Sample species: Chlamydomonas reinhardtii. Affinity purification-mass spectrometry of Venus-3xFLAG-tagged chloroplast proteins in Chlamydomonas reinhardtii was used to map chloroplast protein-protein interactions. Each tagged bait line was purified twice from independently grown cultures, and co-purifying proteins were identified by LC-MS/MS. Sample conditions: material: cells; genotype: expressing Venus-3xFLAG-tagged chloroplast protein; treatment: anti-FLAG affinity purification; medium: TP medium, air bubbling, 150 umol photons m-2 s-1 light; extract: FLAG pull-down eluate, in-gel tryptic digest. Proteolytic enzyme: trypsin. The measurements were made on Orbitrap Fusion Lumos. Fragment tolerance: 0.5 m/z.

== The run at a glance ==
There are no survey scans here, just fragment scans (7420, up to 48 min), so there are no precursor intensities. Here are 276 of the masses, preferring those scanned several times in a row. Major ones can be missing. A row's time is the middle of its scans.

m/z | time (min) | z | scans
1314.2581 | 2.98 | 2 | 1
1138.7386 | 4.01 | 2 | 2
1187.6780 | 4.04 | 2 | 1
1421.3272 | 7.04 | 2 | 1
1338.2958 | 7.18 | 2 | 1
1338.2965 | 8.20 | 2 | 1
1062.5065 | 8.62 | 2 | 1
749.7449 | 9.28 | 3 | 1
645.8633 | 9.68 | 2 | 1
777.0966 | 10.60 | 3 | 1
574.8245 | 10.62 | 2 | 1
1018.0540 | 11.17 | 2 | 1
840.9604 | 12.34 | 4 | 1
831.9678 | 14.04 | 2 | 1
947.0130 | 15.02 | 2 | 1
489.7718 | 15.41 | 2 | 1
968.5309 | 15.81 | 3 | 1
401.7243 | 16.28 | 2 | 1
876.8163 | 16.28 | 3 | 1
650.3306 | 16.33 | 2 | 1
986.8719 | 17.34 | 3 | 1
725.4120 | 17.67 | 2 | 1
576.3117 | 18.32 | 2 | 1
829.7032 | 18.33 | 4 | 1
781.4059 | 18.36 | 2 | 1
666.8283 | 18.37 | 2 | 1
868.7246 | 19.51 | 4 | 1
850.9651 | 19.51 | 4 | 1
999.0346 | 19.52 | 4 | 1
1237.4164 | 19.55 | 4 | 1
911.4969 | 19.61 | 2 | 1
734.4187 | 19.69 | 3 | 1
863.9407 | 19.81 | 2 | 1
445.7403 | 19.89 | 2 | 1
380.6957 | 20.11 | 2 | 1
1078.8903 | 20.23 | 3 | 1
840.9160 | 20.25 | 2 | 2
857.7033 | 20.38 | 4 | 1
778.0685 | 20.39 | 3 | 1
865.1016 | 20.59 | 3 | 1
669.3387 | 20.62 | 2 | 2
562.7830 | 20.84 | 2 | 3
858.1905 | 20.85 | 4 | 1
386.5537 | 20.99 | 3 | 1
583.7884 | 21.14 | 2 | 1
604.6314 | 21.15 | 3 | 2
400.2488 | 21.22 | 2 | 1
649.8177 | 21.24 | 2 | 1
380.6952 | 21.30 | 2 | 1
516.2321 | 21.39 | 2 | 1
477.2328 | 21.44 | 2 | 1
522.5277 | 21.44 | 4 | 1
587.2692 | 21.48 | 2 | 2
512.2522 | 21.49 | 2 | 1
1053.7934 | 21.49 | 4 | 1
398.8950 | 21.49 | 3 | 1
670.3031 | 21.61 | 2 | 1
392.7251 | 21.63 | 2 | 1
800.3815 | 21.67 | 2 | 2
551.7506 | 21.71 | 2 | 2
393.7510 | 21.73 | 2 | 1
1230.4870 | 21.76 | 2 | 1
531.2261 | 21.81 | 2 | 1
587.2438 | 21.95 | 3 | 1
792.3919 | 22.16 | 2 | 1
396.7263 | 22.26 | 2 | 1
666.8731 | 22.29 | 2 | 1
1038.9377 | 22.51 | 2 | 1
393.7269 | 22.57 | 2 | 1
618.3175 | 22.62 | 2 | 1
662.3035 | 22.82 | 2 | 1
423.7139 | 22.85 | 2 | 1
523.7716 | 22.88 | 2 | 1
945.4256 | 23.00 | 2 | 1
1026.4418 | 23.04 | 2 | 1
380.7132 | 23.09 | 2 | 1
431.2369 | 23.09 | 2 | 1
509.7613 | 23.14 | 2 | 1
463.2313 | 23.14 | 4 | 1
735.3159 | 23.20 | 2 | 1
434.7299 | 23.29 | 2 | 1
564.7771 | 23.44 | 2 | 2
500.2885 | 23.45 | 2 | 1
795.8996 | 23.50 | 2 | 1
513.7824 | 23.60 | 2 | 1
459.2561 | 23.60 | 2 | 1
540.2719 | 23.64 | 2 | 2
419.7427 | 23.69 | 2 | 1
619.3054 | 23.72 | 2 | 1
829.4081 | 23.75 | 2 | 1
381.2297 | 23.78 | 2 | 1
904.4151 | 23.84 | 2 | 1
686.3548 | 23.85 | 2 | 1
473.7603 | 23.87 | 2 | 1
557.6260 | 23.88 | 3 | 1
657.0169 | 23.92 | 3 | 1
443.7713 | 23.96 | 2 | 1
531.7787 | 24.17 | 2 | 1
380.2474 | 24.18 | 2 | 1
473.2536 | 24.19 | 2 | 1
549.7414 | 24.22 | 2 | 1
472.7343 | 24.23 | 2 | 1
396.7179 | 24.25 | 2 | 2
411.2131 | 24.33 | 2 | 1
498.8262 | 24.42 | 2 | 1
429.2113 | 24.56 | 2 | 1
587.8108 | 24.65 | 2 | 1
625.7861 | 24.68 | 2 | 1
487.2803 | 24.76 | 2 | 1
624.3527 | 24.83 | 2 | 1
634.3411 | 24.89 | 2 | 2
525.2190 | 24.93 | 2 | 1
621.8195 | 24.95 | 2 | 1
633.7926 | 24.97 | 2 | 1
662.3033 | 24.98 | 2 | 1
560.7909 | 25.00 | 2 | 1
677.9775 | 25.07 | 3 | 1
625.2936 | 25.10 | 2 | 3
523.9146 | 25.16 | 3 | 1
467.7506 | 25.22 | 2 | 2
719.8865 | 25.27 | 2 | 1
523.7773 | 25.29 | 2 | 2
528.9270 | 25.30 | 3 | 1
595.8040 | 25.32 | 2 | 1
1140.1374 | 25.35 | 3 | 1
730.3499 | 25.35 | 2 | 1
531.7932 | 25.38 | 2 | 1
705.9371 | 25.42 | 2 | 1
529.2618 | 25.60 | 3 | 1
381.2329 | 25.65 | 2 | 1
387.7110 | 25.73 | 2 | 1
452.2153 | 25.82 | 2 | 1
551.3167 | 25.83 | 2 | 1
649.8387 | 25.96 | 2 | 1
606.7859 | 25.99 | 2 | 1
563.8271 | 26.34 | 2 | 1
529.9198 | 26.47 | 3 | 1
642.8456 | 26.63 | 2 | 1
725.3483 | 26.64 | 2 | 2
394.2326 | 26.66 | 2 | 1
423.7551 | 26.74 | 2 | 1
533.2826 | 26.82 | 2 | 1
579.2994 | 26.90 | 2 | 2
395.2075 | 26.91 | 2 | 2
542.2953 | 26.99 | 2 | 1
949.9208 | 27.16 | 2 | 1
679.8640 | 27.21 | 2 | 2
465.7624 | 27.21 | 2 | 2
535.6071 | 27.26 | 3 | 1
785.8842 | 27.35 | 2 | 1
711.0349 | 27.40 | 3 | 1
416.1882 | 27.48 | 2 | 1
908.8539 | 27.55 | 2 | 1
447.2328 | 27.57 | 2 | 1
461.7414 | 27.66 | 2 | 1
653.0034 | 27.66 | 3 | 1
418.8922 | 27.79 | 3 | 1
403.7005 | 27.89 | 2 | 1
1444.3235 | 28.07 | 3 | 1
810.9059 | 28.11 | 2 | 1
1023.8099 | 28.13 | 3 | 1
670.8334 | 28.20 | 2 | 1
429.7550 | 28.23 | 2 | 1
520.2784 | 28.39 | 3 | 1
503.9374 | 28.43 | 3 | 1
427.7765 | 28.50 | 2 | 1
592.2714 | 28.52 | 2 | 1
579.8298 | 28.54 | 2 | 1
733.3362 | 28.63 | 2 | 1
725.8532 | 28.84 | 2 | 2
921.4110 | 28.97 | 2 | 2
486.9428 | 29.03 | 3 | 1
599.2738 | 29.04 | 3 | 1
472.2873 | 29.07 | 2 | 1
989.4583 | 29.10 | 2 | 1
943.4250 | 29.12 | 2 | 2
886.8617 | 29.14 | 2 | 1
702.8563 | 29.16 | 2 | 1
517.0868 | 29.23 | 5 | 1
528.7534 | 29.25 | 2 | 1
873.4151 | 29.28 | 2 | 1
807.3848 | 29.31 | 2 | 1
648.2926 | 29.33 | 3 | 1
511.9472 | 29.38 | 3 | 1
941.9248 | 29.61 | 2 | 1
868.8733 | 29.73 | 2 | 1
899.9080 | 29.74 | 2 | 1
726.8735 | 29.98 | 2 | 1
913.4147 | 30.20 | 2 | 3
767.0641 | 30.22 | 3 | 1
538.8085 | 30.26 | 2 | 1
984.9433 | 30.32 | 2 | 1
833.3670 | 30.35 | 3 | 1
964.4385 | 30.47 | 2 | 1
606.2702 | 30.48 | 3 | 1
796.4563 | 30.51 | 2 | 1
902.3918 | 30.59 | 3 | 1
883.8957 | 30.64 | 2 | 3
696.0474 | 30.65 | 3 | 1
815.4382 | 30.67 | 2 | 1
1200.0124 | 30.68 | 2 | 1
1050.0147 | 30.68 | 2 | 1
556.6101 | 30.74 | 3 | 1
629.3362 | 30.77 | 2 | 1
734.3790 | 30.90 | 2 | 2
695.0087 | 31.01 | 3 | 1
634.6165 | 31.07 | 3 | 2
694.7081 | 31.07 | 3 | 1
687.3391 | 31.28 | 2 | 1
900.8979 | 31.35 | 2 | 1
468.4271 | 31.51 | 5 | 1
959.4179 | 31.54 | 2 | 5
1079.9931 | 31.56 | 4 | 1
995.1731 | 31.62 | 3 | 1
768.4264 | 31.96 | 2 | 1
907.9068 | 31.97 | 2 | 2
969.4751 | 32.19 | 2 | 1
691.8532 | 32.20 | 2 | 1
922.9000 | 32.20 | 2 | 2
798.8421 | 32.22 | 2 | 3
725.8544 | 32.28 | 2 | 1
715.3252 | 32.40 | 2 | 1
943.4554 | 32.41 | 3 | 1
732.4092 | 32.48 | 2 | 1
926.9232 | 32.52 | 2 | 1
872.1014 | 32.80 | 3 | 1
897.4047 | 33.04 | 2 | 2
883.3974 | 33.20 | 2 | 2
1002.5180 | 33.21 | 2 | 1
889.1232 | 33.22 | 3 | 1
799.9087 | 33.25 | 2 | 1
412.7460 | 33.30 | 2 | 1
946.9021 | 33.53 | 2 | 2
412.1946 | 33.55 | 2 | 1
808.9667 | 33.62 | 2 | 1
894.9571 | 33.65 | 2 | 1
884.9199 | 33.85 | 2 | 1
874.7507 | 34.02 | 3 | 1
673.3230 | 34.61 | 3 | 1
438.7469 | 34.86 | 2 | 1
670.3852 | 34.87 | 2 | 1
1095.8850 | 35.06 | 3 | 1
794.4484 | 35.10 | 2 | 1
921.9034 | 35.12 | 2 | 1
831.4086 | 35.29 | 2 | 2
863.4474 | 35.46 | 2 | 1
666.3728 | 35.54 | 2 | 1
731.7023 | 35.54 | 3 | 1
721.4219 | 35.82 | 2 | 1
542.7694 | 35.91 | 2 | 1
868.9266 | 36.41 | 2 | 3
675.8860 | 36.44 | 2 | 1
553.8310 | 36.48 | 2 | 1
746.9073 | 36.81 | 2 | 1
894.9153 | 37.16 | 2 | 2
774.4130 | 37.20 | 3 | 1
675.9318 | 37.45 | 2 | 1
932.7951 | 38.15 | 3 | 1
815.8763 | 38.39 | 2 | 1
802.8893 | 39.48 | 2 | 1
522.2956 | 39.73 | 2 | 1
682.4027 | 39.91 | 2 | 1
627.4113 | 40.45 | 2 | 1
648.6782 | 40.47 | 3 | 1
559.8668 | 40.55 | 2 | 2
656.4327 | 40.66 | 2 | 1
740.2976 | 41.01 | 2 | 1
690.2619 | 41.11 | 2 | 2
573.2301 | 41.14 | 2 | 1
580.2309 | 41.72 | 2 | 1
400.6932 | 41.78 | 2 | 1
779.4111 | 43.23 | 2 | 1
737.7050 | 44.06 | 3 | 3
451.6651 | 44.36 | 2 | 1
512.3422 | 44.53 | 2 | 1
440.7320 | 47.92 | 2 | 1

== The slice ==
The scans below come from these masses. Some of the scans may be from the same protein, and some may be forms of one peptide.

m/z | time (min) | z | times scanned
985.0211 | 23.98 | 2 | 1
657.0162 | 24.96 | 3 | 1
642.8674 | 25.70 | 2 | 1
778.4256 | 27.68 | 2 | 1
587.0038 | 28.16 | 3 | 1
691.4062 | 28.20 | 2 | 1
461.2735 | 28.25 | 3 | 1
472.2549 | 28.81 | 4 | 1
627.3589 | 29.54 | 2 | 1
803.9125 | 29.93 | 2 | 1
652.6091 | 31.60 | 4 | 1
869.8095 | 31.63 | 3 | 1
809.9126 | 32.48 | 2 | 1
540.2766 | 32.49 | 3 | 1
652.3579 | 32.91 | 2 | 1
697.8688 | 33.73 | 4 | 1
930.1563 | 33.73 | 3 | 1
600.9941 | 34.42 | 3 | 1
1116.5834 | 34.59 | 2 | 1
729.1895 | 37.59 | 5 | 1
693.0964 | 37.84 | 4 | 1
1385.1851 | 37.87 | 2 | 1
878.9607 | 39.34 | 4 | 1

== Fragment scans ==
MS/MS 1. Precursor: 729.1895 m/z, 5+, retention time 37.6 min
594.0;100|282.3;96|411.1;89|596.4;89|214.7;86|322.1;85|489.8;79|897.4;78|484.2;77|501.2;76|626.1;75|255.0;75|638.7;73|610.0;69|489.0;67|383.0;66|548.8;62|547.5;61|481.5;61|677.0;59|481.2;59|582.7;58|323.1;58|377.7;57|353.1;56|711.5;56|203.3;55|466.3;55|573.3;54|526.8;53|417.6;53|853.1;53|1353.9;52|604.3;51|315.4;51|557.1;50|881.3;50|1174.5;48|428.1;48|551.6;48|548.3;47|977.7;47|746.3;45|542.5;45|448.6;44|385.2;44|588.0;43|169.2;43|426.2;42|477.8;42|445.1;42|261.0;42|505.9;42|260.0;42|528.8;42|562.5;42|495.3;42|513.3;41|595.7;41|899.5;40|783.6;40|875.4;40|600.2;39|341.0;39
Peaks accounted for: 505.9 [b10++], 604.3 [y6], 677.0 [b14++], 875.4 [y9], 897.4 [b9]
Candidate peptides:
  KTVELASPALEAAAPAISNTVSDVLESTGVDLSAVSK selected as M+1 [40%]
Source protein: Rhodanese domain-containing protein (CHLRE_12g497300v5, A8JGM1), if the peptide is right

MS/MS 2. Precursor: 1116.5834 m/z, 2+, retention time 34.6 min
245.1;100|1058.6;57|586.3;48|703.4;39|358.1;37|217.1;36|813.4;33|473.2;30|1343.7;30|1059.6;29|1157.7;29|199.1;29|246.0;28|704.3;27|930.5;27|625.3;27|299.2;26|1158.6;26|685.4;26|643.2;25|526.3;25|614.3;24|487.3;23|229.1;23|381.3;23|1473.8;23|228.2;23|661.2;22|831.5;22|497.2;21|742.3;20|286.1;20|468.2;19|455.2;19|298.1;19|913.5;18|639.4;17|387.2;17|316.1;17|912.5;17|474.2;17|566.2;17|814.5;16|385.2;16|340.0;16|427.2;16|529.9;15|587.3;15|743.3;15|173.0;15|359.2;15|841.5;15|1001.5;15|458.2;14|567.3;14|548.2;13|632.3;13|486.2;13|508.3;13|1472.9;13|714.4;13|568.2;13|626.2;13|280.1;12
Peaks accounted for: 217.1 [a2], 228.2 [y2-H2O], 229.1 [y2-NH3], 245.1 [b2], 358.1 [b3], 455.2 [b4-H2O], 473.2 [b4], 529.9 [y11++], 632.3 [y6], 643.2 [b6-H2O], 661.2 [b6], 703.4 [y7], 742.3 [b7-H2O], 831.5 [y8], 912.5 [y9-H2O], 913.5 [y9-NH3], 930.5 [y9], 1001.5 [y10], 1058.6 [y11], 1059.6 [y11 isotope], 1157.7 [y12], 1158.6 [y12 isotope], 1343.7 [y14], 1472.9 [y15]
Candidate peptides:
  DELDSTVESVVGAVKATGEVVK [99%]
Source protein: Rhodanese domain-containing protein (CHLRE_12g497300v5, A8JGM1)

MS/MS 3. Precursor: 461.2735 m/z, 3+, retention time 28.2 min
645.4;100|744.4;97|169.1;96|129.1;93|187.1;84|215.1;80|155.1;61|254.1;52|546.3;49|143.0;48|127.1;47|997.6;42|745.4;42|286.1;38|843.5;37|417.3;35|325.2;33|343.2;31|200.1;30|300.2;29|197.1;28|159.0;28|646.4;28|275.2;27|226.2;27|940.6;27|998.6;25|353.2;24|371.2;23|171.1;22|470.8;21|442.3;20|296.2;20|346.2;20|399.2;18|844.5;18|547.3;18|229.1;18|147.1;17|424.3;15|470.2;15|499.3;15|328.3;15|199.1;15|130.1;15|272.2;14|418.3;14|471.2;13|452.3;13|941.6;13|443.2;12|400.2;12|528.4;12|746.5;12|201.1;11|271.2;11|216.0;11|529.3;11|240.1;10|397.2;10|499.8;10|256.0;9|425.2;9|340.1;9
Peaks accounted for: 129.1 [y1-H2O], 147.1 [y1], 187.1 [a2], 197.1 [b2-H2O], 215.1 [b2], 275.2 [y2], 286.1 [b3], 328.3 [y3-H2O], 346.2 [y3], 417.3 [y4], 418.3 [y4 isotope], 424.3 [b5-H2O], 442.3 [b5], 470.8 [y9++], 499.3 [y10++], 546.3 [y5], 547.3 [y5 isotope], 645.4 [y6], 646.4 [y6 isotope], 744.4 [y7], 745.4 [y7 isotope], 843.5 [y8], 844.5 [y8 isotope], 940.6 [y9], 941.6 [y9 isotope], 997.6 [y10], 998.6 [y10 isotope]
Candidate peptides:
  VDAVGPVVVEAAKK [99%]
Source protein: Rhodanese domain-containing protein (CHLRE_12g497300v5, A8JGM1)

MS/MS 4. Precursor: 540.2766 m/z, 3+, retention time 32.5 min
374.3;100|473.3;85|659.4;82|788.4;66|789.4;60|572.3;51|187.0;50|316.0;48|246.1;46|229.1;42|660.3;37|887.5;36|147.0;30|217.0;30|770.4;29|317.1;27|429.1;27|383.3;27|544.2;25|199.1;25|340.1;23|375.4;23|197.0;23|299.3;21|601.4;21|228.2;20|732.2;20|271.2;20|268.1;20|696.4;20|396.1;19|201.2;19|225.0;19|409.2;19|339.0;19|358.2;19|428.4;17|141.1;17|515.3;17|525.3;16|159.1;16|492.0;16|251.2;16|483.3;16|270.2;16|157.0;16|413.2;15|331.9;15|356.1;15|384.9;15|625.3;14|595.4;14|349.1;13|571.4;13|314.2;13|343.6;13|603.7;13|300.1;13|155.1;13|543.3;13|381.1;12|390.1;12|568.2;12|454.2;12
Peaks accounted for: 147.0 [y1], 187.0 [b2], 229.1 [y2-NH3], 246.1 [y2], 316.0 [b3], 317.1 [y3], 374.3 [y4], 375.4 [y4 isotope], 429.1 [b4], 473.3 [y5], 544.2 [b5], 572.3 [y6], 659.4 [y7], 660.3 [y7 isotope], 732.2 [b7], 788.4 [y8], 887.5 [y9]
Candidate peptides:
  ADELDSTVESVVGAVK [99%]
Source protein: Rhodanese domain-containing protein (CHLRE_12g497300v5, A8JGM1)

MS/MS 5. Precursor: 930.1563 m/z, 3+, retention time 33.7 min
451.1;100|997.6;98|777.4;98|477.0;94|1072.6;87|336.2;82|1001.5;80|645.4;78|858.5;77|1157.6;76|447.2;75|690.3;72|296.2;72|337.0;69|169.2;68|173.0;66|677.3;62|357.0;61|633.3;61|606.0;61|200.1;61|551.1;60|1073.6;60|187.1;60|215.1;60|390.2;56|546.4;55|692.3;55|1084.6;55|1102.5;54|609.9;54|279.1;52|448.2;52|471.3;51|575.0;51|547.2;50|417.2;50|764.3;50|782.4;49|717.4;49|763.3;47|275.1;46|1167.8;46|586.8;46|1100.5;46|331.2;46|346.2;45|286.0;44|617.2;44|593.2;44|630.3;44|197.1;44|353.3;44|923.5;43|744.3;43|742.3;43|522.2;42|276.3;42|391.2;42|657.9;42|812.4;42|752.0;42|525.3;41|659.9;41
Against scan 3, the neutral mass is about 1406.65 Da heavier. Shared peaks include scan 3's y2, y3, y4, y5, y6, y7 and y10.
Peaks accounted for: 173.0 [b2], 275.1 [y2], 336.2 [b3], 346.2 [y3], 417.2 [y4], 451.1 [b4], 546.4 [y5], 645.4 [y6], 692.3 [b7], 744.3 [y7], 997.6 [y10], 1072.6 [b21++], 1084.6 [y21++], 1167.8 [y12]
Candidate peptides:
  DGYDVAAPYAREVVDAVGPVVVEAAKK [99%]
Source protein: Rhodanese domain-containing protein (CHLRE_12g497300v5, A8JGM1)

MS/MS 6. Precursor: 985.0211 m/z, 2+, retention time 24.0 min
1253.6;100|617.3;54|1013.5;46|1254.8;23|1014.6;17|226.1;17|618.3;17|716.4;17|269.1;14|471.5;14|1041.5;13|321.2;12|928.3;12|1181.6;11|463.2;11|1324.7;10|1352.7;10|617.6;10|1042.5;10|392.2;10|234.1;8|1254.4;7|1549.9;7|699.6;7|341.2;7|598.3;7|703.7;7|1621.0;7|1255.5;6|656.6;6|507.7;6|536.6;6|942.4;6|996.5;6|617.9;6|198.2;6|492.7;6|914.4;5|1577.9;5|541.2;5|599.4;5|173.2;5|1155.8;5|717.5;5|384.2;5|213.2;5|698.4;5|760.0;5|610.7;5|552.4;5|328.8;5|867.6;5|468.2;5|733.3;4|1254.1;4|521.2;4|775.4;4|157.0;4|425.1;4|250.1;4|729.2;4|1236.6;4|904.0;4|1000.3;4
Peaks accounted for: 157.0 [a2], 234.1 [y2], 321.2 [y3], 341.2 [b3], 392.2 [y4], 463.2 [y5], 598.3 [b5], 617.3 [y7], 698.4 [y8-H2O], 716.4 [y8], 717.5 [y8 isotope], 867.6 [b8-H2O], 914.4 [a9], 928.3 [y10], 942.4 [b9], 1013.5 [a10], 1041.5 [b10], 1042.5 [b10 isotope], 1236.6 [b12-NH3], 1253.6 [b12], 1324.7 [a13], 1352.7 [b13], 1549.9 [a16], 1577.9 [b16]
Candidate peptides:
  AIREKEASGVPDVPGAASSK [99%]
Source protein: Rhodanese domain-containing protein (CHLRE_12g497300v5, A8JGM1)

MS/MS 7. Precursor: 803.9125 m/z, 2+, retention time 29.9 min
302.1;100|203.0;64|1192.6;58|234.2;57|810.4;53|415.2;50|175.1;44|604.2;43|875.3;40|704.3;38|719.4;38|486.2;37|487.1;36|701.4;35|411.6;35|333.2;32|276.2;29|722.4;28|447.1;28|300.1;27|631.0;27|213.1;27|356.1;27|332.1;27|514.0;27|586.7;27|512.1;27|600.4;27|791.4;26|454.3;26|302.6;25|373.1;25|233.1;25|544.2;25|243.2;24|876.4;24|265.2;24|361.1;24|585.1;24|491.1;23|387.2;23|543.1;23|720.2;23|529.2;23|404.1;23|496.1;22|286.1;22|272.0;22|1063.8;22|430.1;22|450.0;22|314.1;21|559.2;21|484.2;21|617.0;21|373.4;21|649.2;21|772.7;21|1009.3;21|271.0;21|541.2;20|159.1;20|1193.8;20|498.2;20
Peaks accounted for: 175.1 [a2], 203.0 [b2], 234.2 [y2], 302.1 [b3], 333.2 [y3], 387.2 [a4 or y4-NH3], 404.1 [y4], 415.2 [b4], 544.2 [b5], 604.2 [y6], 701.4 [y7-H2O], 704.3 [a7], 719.4 [y7], 720.2 [y7 isotope], 875.3 [y9], 876.4 [y9 isotope], 1192.6 [y12], 1193.8 [y12 isotope]
Candidate peptides:
  SDVLESTGVDLSAVSK [99%]
Source protein: Rhodanese domain-containing protein (CHLRE_12g497300v5, A8JGM1)

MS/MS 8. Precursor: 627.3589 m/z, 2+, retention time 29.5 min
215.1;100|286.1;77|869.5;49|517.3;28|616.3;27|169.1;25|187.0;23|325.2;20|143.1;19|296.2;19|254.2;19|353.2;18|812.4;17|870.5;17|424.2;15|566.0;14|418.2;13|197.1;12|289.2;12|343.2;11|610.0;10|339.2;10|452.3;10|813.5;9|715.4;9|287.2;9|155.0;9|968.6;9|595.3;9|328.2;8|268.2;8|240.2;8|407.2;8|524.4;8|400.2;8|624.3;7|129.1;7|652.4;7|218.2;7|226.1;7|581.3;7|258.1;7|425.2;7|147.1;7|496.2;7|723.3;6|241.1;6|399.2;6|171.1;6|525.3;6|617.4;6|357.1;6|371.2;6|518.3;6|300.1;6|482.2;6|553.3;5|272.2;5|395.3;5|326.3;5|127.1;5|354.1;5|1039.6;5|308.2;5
Relative to scan 3, the neutral mass is about 128.10 Da lighter. Shared peaks include that scan's b2, b3 and y1. Shifted by that mass: that scan's y3 to 218.2 (y2 here), y4 to 289.2 (y3 here), y5 to 418.2 (y4 here), y6 to 517.3 (y5 here), y7 to 616.3 (y6 here).
Peaks accounted for: 129.1 [y1-H2O], 147.1 [y1], 187.0 [a2], 197.1 [b2-H2O], 215.1 [b2], 218.2 [y2], 258.1 [a3], 268.2 [b3-H2O], 272.2 [y3-NH3], 286.1 [b3], 289.2 [y3], 357.1 [a4], 400.2 [y4-H2O], 418.2 [y4], 424.2 [b5-H2O], 517.3 [y5], 518.3 [y5 isotope], 616.3 [y6], 617.4 [y6 isotope], 715.4 [y7], 812.4 [y8], 813.5 [y8 isotope], 869.5 [y9], 870.5 [y9 isotope], 968.6 [y10], 1039.6 [y11]
Candidate peptides:
  VDAVGPVVVEAAK [99%]
Source protein: Rhodanese domain-containing protein (CHLRE_12g497300v5, A8JGM1)

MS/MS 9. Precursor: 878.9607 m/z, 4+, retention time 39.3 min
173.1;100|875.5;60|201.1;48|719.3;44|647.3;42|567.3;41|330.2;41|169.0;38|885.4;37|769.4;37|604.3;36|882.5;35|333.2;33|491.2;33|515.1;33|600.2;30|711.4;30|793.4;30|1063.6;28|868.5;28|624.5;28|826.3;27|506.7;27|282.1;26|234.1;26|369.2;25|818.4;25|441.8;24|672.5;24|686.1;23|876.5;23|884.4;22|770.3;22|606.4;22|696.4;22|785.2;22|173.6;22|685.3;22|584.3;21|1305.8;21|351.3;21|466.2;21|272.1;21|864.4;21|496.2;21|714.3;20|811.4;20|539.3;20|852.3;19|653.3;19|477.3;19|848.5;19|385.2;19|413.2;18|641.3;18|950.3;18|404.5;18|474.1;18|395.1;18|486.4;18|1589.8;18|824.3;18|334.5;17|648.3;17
Against scan 7, the neutral mass is about 1906.00 Da heavier. Recurring here: scan 7's y2, y3, y6, y7 and y9.
Peaks accounted for: 173.1 [a2], 201.1 [b2], 234.1 [y2], 330.2 [b3], 333.2 [y3], 385.2 [b8++], 441.8 [b9++], 474.1 [y5-NH3], 491.2 [y5], 496.2 [b5-H2O], 604.3 [y6], 653.3 [y13++], 719.3 [y7], 769.4 [b8], 770.3 [b8 isotope], 818.4 [y8], 864.4 [b9-H2O], 875.5 [y9], 876.5 [y9 isotope], 882.5 [b9], 1063.6 [y11], 1589.8 [y16-NH3]
Candidate peptides:
  TVELASPALEAAAPAISNTVSDVLESTGVDLSAVSK [90%]
Source protein: Rhodanese domain-containing protein (CHLRE_12g497300v5, A8JGM1)

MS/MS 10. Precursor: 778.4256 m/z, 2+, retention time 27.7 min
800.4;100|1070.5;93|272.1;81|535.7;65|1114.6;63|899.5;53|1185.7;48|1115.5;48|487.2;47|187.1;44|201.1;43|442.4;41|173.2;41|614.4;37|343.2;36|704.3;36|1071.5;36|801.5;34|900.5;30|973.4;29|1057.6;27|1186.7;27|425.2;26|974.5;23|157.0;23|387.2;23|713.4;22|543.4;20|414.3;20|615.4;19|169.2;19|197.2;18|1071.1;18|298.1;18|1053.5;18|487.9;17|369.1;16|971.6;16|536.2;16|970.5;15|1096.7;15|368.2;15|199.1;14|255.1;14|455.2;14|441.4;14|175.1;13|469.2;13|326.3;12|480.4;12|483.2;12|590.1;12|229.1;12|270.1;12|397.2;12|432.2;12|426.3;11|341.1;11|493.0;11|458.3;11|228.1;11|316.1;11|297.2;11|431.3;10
Peaks accounted for: 157.0 [b2], 175.1 [y1], 228.1 [y2-H2O], 229.1 [y2-NH3], 272.1 [b3], 343.2 [a4], 414.3 [a5], 425.2 [y4-NH3 or b5-NH3], 442.4 [y4], 543.4 [y5], 614.4 [y6], 615.4 [y6 isotope], 713.4 [y7], 800.4 [y8], 801.5 [y8 isotope], 899.5 [y9], 900.5 [y9 isotope], 970.5 [y10], 1057.6 [y11], 1114.6 [y12 or b13], 1185.7 [y13], 1186.7 [y13 isotope]
Candidate peptides:
  VGDVAGSAVSVATPVAR [99%]
Source protein: Rhodanese domain-containing protein (CHLRE_12g497300v5, A8JGM1)

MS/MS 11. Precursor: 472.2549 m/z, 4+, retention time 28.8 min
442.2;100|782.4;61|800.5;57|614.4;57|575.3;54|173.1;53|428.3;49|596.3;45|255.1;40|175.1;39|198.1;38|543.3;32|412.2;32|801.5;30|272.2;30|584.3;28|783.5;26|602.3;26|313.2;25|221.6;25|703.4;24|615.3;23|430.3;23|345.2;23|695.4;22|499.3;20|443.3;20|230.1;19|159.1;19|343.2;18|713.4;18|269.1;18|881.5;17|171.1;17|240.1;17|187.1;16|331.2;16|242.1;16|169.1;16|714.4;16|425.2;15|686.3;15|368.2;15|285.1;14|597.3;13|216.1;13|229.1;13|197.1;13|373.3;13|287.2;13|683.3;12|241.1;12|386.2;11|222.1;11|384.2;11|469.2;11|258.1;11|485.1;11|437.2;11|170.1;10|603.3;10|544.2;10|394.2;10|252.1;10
Compared with scan 10, the neutral mass is about 330.15 Da heavier. Recurring here: scan 10's y1, y4, y5, y6, y7 and y8. Shifted by that mass: that scan's b3 to 602.3 (b7 here).
Peaks accounted for: 173.1 [b2], 175.1 [y1], 221.6 [y4++], 229.1 [y2-NH3], 230.1 [b3], 272.2 [y5++], 313.2 [b4-H2O], 331.2 [b4], 345.2 [y3], 412.2 [b5-H2O], 430.3 [b5], 442.2 [y4], 443.3 [y4 isotope], 469.2 [b6-H2O], 543.3 [y5], 544.2 [y5 isotope], 584.3 [b7-H2O or y13-H2O++], 602.3 [b7], 603.3 [b7 isotope], 614.4 [y6], 615.3 [y6 isotope], 683.3 [b8-H2O], 695.4 [y7-H2O], 713.4 [y7], 800.5 [y8], 801.5 [y8 isotope], 881.5 [y9-H2O]
Candidate peptides:
  TAGTVGDVAGSAVSVATPVAR [99%]
Source protein: Rhodanese domain-containing protein (CHLRE_12g497300v5, A8JGM1)

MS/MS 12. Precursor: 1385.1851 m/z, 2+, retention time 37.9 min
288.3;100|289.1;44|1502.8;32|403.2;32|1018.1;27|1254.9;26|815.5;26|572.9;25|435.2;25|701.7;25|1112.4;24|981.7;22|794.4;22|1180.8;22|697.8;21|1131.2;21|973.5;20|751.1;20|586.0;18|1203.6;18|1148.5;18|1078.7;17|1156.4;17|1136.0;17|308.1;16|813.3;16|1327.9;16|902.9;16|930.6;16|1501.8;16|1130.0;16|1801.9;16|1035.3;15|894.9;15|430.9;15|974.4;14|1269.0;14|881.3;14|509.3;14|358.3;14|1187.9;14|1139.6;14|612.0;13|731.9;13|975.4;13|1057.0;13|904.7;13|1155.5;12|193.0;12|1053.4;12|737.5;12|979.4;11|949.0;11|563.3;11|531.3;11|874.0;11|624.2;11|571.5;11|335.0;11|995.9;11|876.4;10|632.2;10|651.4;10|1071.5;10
Peaks accounted for: 193.0 [a2], 288.3 [y2], 403.2 [y3], 815.5 [y7], 973.5 [y9], 974.4 [y9 isotope], 1501.8 [y14]
Candidate peptides:
  GYAGDM[Oxidation]TSAVALDTVVNDASSVLIDIR [60%]
Source protein: Rhodanese domain-containing protein (CHLRE_12g497300v5, A8JGM1), if the peptide is right

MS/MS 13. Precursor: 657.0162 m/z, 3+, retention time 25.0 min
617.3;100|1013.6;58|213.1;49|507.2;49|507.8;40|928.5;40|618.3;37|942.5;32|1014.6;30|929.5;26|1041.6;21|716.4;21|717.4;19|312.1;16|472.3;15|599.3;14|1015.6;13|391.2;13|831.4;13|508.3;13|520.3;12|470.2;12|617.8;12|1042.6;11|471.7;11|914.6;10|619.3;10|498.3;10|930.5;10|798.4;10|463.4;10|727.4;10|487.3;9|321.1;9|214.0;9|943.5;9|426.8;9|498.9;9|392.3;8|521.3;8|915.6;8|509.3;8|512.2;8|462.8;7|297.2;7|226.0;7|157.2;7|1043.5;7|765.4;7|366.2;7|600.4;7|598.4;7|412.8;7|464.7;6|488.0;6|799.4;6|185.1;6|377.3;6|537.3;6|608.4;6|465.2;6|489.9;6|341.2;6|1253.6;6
Same neutral mass as scan 6, at another charge. The peaks in common include scan 6's b9, b10, b12, y3, y5, y7, y8 and y10.
Peaks accounted for: 157.2 [a2], 185.1 [b2], 321.1 [y3], 341.2 [b3], 463.4 [y5], 464.7 [y10++], 470.2 [b4], 471.7 [b9++], 512.2 [b10-H2O++], 520.3 [y6], 598.4 [b5], 599.3 [y7-H2O], 617.3 [y7], 716.4 [y8], 727.4 [b6], 798.4 [b7], 799.4 [b7 isotope], 831.4 [y9], 928.5 [y10], 929.5 [y10 isotope], 942.5 [b9], 943.5 [b9 isotope], 1041.6 [b10], 1042.6 [b10 isotope], 1253.6 [b12]
Candidate peptides:
  AIREKEASGVPDVPGAASSK [99%]
Source protein: Rhodanese domain-containing protein (CHLRE_12g497300v5, A8JGM1)

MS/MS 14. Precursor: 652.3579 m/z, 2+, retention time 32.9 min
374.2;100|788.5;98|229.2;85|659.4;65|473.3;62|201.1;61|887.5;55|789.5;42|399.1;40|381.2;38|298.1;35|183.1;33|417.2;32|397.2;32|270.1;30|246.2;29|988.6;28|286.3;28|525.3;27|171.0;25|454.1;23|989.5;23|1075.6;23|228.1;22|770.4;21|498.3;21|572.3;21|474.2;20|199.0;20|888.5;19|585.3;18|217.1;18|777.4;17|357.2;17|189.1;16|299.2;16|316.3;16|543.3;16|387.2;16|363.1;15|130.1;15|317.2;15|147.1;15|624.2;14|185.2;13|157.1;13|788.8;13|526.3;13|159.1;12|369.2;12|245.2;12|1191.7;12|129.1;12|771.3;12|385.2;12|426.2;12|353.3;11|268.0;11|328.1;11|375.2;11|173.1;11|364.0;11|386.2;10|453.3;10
Compared with scan 4, the neutral mass is about 315.11 Da lighter. Shared peaks include scan 4's y2, y3, y4, y5, y6, y7, y8 and y9. Shifted by that mass: that scan's b5 to 229.2 (b2 here), b7 to 417.2 (b4 here).
Peaks accounted for: 129.1 [y1-H2O], 130.1 [y1-NH3], 147.1 [y1], 201.1 [a2], 229.2 [b2], 246.2 [y2], 298.1 [b3-H2O], 316.3 [b3], 317.2 [y3], 357.2 [y4-NH3], 374.2 [y4], 375.2 [y4 isotope], 399.1 [b4-H2O], 417.2 [b4], 473.3 [y5], 474.2 [y5 isotope], 498.3 [b5-H2O], 572.3 [y6], 659.4 [y7], 770.4 [y8-H2O], 771.3 [y8-H2O isotope], 788.5 [y8], 887.5 [y9], 888.5 [y9 isotope], 988.6 [y10], 1075.6 [y11]
Candidate peptides:
  LDSTVESVVGAVK [99%]
Source protein: Rhodanese domain-containing protein (CHLRE_12g497300v5, A8JGM1)

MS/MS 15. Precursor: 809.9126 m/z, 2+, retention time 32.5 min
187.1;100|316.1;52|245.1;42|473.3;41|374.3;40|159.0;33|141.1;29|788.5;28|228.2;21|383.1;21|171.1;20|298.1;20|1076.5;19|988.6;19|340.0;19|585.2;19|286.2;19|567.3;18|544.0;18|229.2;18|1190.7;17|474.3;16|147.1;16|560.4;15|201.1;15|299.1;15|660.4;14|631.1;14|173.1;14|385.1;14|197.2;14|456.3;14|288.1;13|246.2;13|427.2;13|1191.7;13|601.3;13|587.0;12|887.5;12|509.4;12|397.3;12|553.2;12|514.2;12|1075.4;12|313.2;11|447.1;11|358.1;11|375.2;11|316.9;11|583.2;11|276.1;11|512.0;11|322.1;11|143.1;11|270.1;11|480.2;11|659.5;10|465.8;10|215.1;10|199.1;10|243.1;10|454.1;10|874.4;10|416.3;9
The same neutral mass as scan 4, in a different charge state and at about the same time. Shared peaks include that scan's b3, y1, y2, y4, y5, y7, y8 and y9.
Peaks accounted for: 147.1 [y1], 159.0 [a2], 187.1 [b2], 228.2 [y2-H2O], 246.2 [y2], 288.1 [a3], 298.1 [b3-H2O], 316.1 [b3], 374.3 [y4], 375.2 [y4 isotope], 456.3 [y5-NH3], 473.3 [y5], 474.3 [y5 isotope], 631.1 [b6], 659.5 [y7], 788.5 [y8], 887.5 [y9], 988.6 [y10], 1190.7 [y12], 1191.7 [y12 isotope]
Candidate peptides:
  ADELDSTVESVVGAVK [99%]
Source protein: Rhodanese domain-containing protein (CHLRE_12g497300v5, A8JGM1)

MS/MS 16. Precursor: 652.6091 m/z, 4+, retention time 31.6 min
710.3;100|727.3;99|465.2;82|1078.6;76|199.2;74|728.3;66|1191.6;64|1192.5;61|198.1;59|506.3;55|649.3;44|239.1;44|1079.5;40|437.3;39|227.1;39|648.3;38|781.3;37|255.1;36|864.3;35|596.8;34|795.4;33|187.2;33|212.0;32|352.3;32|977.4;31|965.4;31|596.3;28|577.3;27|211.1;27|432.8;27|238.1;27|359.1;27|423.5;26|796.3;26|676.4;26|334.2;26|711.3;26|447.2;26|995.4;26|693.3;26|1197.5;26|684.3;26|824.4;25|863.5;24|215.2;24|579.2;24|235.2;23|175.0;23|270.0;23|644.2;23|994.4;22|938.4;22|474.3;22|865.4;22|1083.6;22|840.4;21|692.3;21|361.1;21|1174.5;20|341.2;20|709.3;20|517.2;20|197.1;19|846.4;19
Peaks accounted for: 175.0 [y1], 506.3 [y4], 577.3 [y5], 648.3 [y6], 840.4 [y15++], 846.4 [y24+++], 1197.5 [y11]
Candidate peptides:
  AGITTLQSGVKILKDGYDVAAPYAR [90%]
Source protein: Rhodanese domain-containing protein (CHLRE_12g497300v5, A8JGM1)

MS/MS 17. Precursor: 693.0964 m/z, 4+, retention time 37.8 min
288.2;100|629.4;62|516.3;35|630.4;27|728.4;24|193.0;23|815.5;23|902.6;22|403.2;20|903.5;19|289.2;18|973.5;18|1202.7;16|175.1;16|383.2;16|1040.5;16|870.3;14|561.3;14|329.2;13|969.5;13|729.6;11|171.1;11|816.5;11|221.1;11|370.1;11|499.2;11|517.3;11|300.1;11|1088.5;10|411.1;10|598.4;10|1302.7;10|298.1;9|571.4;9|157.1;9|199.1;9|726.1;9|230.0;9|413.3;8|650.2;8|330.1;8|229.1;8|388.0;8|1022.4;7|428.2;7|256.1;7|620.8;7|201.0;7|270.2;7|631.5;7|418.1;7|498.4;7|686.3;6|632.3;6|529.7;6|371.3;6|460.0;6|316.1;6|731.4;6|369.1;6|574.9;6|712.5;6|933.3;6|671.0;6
Peaks accounted for: 157.1 [y1-H2O], 175.1 [y1], 193.0 [a2], 221.1 [b2], 270.2 [y2-H2O], 288.2 [y2], 403.2 [y3], 498.4 [y4-H2O], 499.2 [y4-NH3], 516.3 [y4], 517.3 [y4 isotope], 629.4 [y5], 630.4 [y5 isotope], 726.1 [b15-H2O++], 728.4 [y6], 729.6 [y6 isotope], 815.5 [y7], 816.5 [y7 isotope], 870.3 [b9], 902.6 [y8], 969.5 [b10], 973.5 [y9], 1022.4 [b11-H2O], 1040.5 [b11], 1088.5 [y10], 1202.7 [y11]
Candidate peptides:
  GYAGDM[Oxidation]TSAVALDTVVNDASSVLIDIR [99%]
Source protein: Rhodanese domain-containing protein (CHLRE_12g497300v5, A8JGM1)

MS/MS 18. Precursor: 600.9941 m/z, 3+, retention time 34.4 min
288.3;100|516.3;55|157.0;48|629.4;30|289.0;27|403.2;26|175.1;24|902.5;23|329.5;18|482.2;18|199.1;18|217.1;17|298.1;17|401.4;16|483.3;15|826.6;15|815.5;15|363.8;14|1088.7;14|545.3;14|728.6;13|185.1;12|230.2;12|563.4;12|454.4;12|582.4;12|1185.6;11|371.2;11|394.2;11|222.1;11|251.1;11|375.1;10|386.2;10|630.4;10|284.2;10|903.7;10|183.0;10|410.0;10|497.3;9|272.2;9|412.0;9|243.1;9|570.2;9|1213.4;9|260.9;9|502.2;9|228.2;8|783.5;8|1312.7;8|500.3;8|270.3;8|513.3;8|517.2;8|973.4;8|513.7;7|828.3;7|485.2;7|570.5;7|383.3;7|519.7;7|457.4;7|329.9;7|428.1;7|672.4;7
Relative to scan 17, the neutral mass is about 968.40 Da lighter. The peaks in common include scan 17's y3, y4, y5, y6, y7, y8, y9 and y10.
Peaks accounted for: 157.0 [a2 or y1-H2O], 175.1 [y1], 185.1 [b2], 272.2 [a3], 288.3 [y2], 383.3 [b4-H2O], 386.2 [y3-NH3], 403.2 [y3], 482.2 [b5-H2O], 500.3 [b5], 516.3 [y4], 517.2 [y4 isotope], 629.4 [y5], 630.4 [y5 isotope], 728.6 [y6], 815.5 [y7], 828.3 [b8], 902.5 [y8], 903.7 [y8 isotope], 973.4 [y9], 1088.7 [y10], 1185.6 [y11-NH3]
Candidate peptides:
  ALDTVVNDASSVLIDIR [99%]
Source protein: Rhodanese domain-containing protein (CHLRE_12g497300v5, A8JGM1)

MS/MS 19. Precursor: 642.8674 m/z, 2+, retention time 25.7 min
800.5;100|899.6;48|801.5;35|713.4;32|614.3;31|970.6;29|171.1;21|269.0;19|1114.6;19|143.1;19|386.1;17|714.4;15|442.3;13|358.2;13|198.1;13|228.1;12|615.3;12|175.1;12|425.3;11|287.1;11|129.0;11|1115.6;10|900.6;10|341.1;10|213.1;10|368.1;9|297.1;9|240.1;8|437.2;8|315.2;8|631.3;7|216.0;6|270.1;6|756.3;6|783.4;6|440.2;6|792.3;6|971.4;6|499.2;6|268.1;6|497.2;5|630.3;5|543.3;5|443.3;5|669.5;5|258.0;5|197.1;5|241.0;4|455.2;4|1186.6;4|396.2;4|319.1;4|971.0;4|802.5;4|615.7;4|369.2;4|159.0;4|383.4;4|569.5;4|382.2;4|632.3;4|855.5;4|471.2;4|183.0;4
Relative to scan 10, this peptide measures about 271.12 Da lighter. Shared peaks include scan 10's y1, y4, y5, y6, y7, y8, y9 and y10.
Peaks accounted for: 143.1 [a2], 171.1 [b2], 175.1 [y1], 228.1 [b3], 287.1 [a4], 297.1 [b4-H2O], 315.2 [b4], 358.2 [a5], 368.1 [b5-H2O], 386.1 [b5], 425.3 [y4-NH3], 442.3 [y4], 443.3 [y4 isotope], 543.3 [y5], 614.3 [y6], 615.3 [y6 isotope], 713.4 [y7], 714.4 [y7 isotope], 783.4 [y8-NH3], 800.5 [y8], 801.5 [y8 isotope], 899.6 [y9], 900.6 [y9 isotope], 970.6 [y10], 1114.6 [y12], 1115.6 [y12 isotope]
Candidate peptides:
  VAGSAVSVATPVAR [99%]
Source protein: Rhodanese domain-containing protein (CHLRE_12g497300v5, A8JGM1)

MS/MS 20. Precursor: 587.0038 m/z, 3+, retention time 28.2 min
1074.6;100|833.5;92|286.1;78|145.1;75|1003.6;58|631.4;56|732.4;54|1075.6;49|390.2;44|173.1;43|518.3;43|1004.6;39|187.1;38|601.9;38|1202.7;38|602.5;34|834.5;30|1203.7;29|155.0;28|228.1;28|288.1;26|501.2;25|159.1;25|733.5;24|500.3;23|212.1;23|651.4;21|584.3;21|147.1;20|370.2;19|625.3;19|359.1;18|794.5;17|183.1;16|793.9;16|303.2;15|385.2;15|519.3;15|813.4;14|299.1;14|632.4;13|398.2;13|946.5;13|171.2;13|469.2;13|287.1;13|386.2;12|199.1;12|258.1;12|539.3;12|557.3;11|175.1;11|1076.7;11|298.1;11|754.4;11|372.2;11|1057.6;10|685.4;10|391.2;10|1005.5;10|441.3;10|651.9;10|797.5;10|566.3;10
Peaks accounted for: 145.1 [a2], 147.1 [y1], 155.0 [b2-H2O], 173.1 [b2], 212.1 [b3-H2O], 303.2 [y3], 359.1 [b4], 390.2 [y4], 391.2 [y4 isotope], 398.2 [b9-H2O++], 500.3 [y5-H2O], 518.3 [y5], 519.3 [y5 isotope], 539.3 [b6-H2O], 557.3 [b6], 601.9 [y12++], 631.4 [y6], 632.4 [y6 isotope], 651.4 [y13++], 685.4 [b7 or b14++], 732.4 [y7], 733.5 [y7 isotope], 793.9 [y16++], 813.4 [b9], 833.5 [y8], 834.5 [y8 isotope], 946.5 [y9], 1003.6 [y10], 1004.6 [y10 isotope], 1057.6 [y11-NH3], 1074.6 [y11], 1075.6 [y11 isotope], 1202.7 [y12], 1203.7 [y12 isotope]
Candidate peptides:
  ATGEVVKAGITTLQSGVK [99%]
Source protein: Rhodanese domain-containing protein (CHLRE_12g497300v5, A8JGM1)

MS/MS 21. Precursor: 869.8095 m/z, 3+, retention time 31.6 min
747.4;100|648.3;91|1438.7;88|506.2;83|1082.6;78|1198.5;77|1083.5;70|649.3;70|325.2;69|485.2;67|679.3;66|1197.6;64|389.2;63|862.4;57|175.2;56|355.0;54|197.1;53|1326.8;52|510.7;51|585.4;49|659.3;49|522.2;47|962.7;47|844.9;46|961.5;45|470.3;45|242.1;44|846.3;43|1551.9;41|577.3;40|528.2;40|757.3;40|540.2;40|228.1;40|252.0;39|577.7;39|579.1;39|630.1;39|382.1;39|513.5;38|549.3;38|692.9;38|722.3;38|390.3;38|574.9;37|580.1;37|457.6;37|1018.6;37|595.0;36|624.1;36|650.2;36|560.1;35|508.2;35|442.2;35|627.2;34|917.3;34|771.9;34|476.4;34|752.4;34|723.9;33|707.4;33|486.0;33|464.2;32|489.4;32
The same neutral mass as scan 16, in a different charge state and at about the same time. Recurring here: scan 16's y1, y4, y5, y6, y11 and y24+++.
Peaks accounted for: 175.2 [y1], 242.1 [b3], 506.2 [y4], 577.3 [y5], 585.4 [b12++], 648.3 [y6], 722.3 [y20+++], 747.4 [y7], 846.3 [y24+++], 862.4 [y8], 1082.6 [y10 or y20++], 1197.6 [y11], 1438.7 [y13], 1551.9 [y14]
Candidate peptides:
  AGITTLQSGVKILKDGYDVAAPYAR [99%]
Source protein: Rhodanese domain-containing protein (CHLRE_12g497300v5, A8JGM1)

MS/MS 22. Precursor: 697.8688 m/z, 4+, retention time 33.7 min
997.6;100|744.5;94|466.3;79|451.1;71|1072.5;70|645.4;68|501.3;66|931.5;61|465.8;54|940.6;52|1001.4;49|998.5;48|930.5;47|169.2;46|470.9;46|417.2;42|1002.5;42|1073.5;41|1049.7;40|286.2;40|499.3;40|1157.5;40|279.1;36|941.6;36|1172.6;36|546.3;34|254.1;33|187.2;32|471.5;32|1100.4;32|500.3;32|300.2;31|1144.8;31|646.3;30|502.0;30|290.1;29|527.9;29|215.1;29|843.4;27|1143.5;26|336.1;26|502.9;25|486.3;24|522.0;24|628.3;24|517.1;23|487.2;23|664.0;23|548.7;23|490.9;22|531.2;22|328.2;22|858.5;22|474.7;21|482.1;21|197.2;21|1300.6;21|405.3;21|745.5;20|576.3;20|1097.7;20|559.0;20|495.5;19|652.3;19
The same neutral mass as scan 5, in a different charge state and at about the same time. Recurring here: that scan's b3, b4, b21++, y4, y5, y6, y7 and y10.
Peaks accounted for: 328.2 [y3-H2O], 336.1 [b3], 417.2 [y4], 451.1 [b4], 470.9 [y9++], 499.3 [y10++], 546.3 [y5], 628.3 [y6-NH3], 645.4 [y6], 646.3 [y6 isotope], 744.5 [y7], 745.5 [y7 isotope], 843.4 [y8], 940.6 [y9], 941.6 [y9 isotope], 997.6 [y10], 998.5 [y10 isotope], 1072.5 [b21++]
Candidate peptides:
  DGYDVAAPYAREVVDAVGPVVVEAAKK [90%]
Source protein: Rhodanese domain-containing protein (CHLRE_12g497300v5, A8JGM1)

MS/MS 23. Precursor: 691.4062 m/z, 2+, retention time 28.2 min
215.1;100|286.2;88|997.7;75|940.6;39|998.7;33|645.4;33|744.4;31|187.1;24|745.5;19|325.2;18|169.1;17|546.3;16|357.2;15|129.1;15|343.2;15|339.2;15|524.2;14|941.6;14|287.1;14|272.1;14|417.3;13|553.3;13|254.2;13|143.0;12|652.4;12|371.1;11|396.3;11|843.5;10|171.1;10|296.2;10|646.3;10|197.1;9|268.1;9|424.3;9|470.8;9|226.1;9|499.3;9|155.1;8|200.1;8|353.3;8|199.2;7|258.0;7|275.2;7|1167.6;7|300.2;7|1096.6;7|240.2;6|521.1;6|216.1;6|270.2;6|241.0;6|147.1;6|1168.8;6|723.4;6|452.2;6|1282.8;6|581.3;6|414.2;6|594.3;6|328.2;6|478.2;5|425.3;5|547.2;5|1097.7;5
The same neutral mass as scan 3, in a different charge state and at about the same time. Shared peaks include that scan's y5, y6, y7, y8, y9, y9++, y10 and y10++.
Peaks accounted for: 129.1 [y1-H2O], 147.1 [y1], 187.1 [a2], 197.1 [b2-H2O], 215.1 [b2], 268.1 [b3-H2O], 275.2 [y2], 286.2 [b3], 328.2 [y3-H2O], 357.2 [a4], 414.2 [a5], 417.3 [y4], 424.3 [b5-H2O], 470.8 [y9++], 499.3 [y10++], 521.1 [b6-H2O], 546.3 [y5], 547.2 [y5 isotope], 645.4 [y6], 646.3 [y6 isotope], 744.4 [y7], 745.5 [y7 isotope], 843.5 [y8], 940.6 [y9], 941.6 [y9 isotope], 997.7 [y10], 998.7 [y10 isotope], 1096.6 [y11], 1097.7 [y11 isotope], 1167.6 [y12], 1168.8 [y12 isotope], 1282.8 [y13]
Candidate peptides:
  VDAVGPVVVEAAKK [99%]
Source protein: Rhodanese domain-containing protein (CHLRE_12g497300v5, A8JGM1)

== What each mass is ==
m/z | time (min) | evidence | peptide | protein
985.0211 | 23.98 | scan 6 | AIREKEASGVPDVPGAASSK | Rhodanese domain-containing protein (A8JGM1)
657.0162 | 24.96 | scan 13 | AIREKEASGVPDVPGAASSK | Rhodanese domain-containing protein (A8JGM1)
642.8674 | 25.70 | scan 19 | VAGSAVSVATPVAR | Rhodanese domain-containing protein (A8JGM1)
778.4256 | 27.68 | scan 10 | VGDVAGSAVSVATPVAR | Rhodanese domain-containing protein (A8JGM1)
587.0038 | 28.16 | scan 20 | ATGEVVKAGITTLQSGVK | Rhodanese domain-containing protein (A8JGM1)
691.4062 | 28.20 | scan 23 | VDAVGPVVVEAAKK | Rhodanese domain-containing protein (A8JGM1)
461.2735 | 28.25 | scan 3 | VDAVGPVVVEAAKK | Rhodanese domain-containing protein (A8JGM1)
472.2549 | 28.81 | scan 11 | TAGTVGDVAGSAVSVATPVAR | Rhodanese domain-containing protein (A8JGM1)
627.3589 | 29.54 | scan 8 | VDAVGPVVVEAAK | Rhodanese domain-containing protein (A8JGM1)
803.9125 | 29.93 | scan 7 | SDVLESTGVDLSAVSK | Rhodanese domain-containing protein (A8JGM1)
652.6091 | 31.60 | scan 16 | AGITTLQSGVKILKDGYDVAAPYAR | Rhodanese domain-containing protein (A8JGM1)
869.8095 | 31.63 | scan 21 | AGITTLQSGVKILKDGYDVAAPYAR | Rhodanese domain-containing protein (A8JGM1)
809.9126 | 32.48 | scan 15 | ADELDSTVESVVGAVK | Rhodanese domain-containing protein (A8JGM1)
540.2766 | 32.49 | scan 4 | ADELDSTVESVVGAVK | Rhodanese domain-containing protein (A8JGM1)
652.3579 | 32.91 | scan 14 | LDSTVESVVGAVK | Rhodanese domain-containing protein (A8JGM1)
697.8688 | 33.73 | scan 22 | DGYDVAAPYAREVVDAVGPVVVEAAKK | Rhodanese domain-containing protein (A8JGM1)
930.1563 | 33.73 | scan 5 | DGYDVAAPYAREVVDAVGPVVVEAAKK | Rhodanese domain-containing protein (A8JGM1)
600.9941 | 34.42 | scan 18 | ALDTVVNDASSVLIDIR | Rhodanese domain-containing protein (A8JGM1)
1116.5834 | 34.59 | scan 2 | DELDSTVESVVGAVKATGEVVK | Rhodanese domain-containing protein (A8JGM1)
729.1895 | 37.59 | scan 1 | KTVELASPALEAAAPAISNTVSDVLESTGVDLSAVSK selected as M+1 (only a guess) | Rhodanese domain-containing protein (A8JGM1), if the peptide is right
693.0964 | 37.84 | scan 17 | GYAGDM[Oxidation]TSAVALDTVVNDASSVLIDIR | Rhodanese domain-containing protein (A8JGM1)
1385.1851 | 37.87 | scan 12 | GYAGDM[Oxidation]TSAVALDTVVNDASSVLIDIR (uncertain) | Rhodanese domain-containing protein (A8JGM1), if the peptide is right
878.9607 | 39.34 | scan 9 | TVELASPALEAAAPAISNTVSDVLESTGVDLSAVSK | Rhodanese domain-containing protein (A8JGM1)

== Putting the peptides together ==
- Scans 2, 3, 4, 5, 6, 7, 8, 9, 10, 11, 13, 14, 15, 16, 17, 18, 19, 20, 21, 22 and 23: 16 peptides of Rhodanese domain-containing protein (CHLRE_12g497300v5, A8JGM1). These scans cover residues 54-174 and 211-257 of its 378 residues. Scans 1 and 12 may belong here too.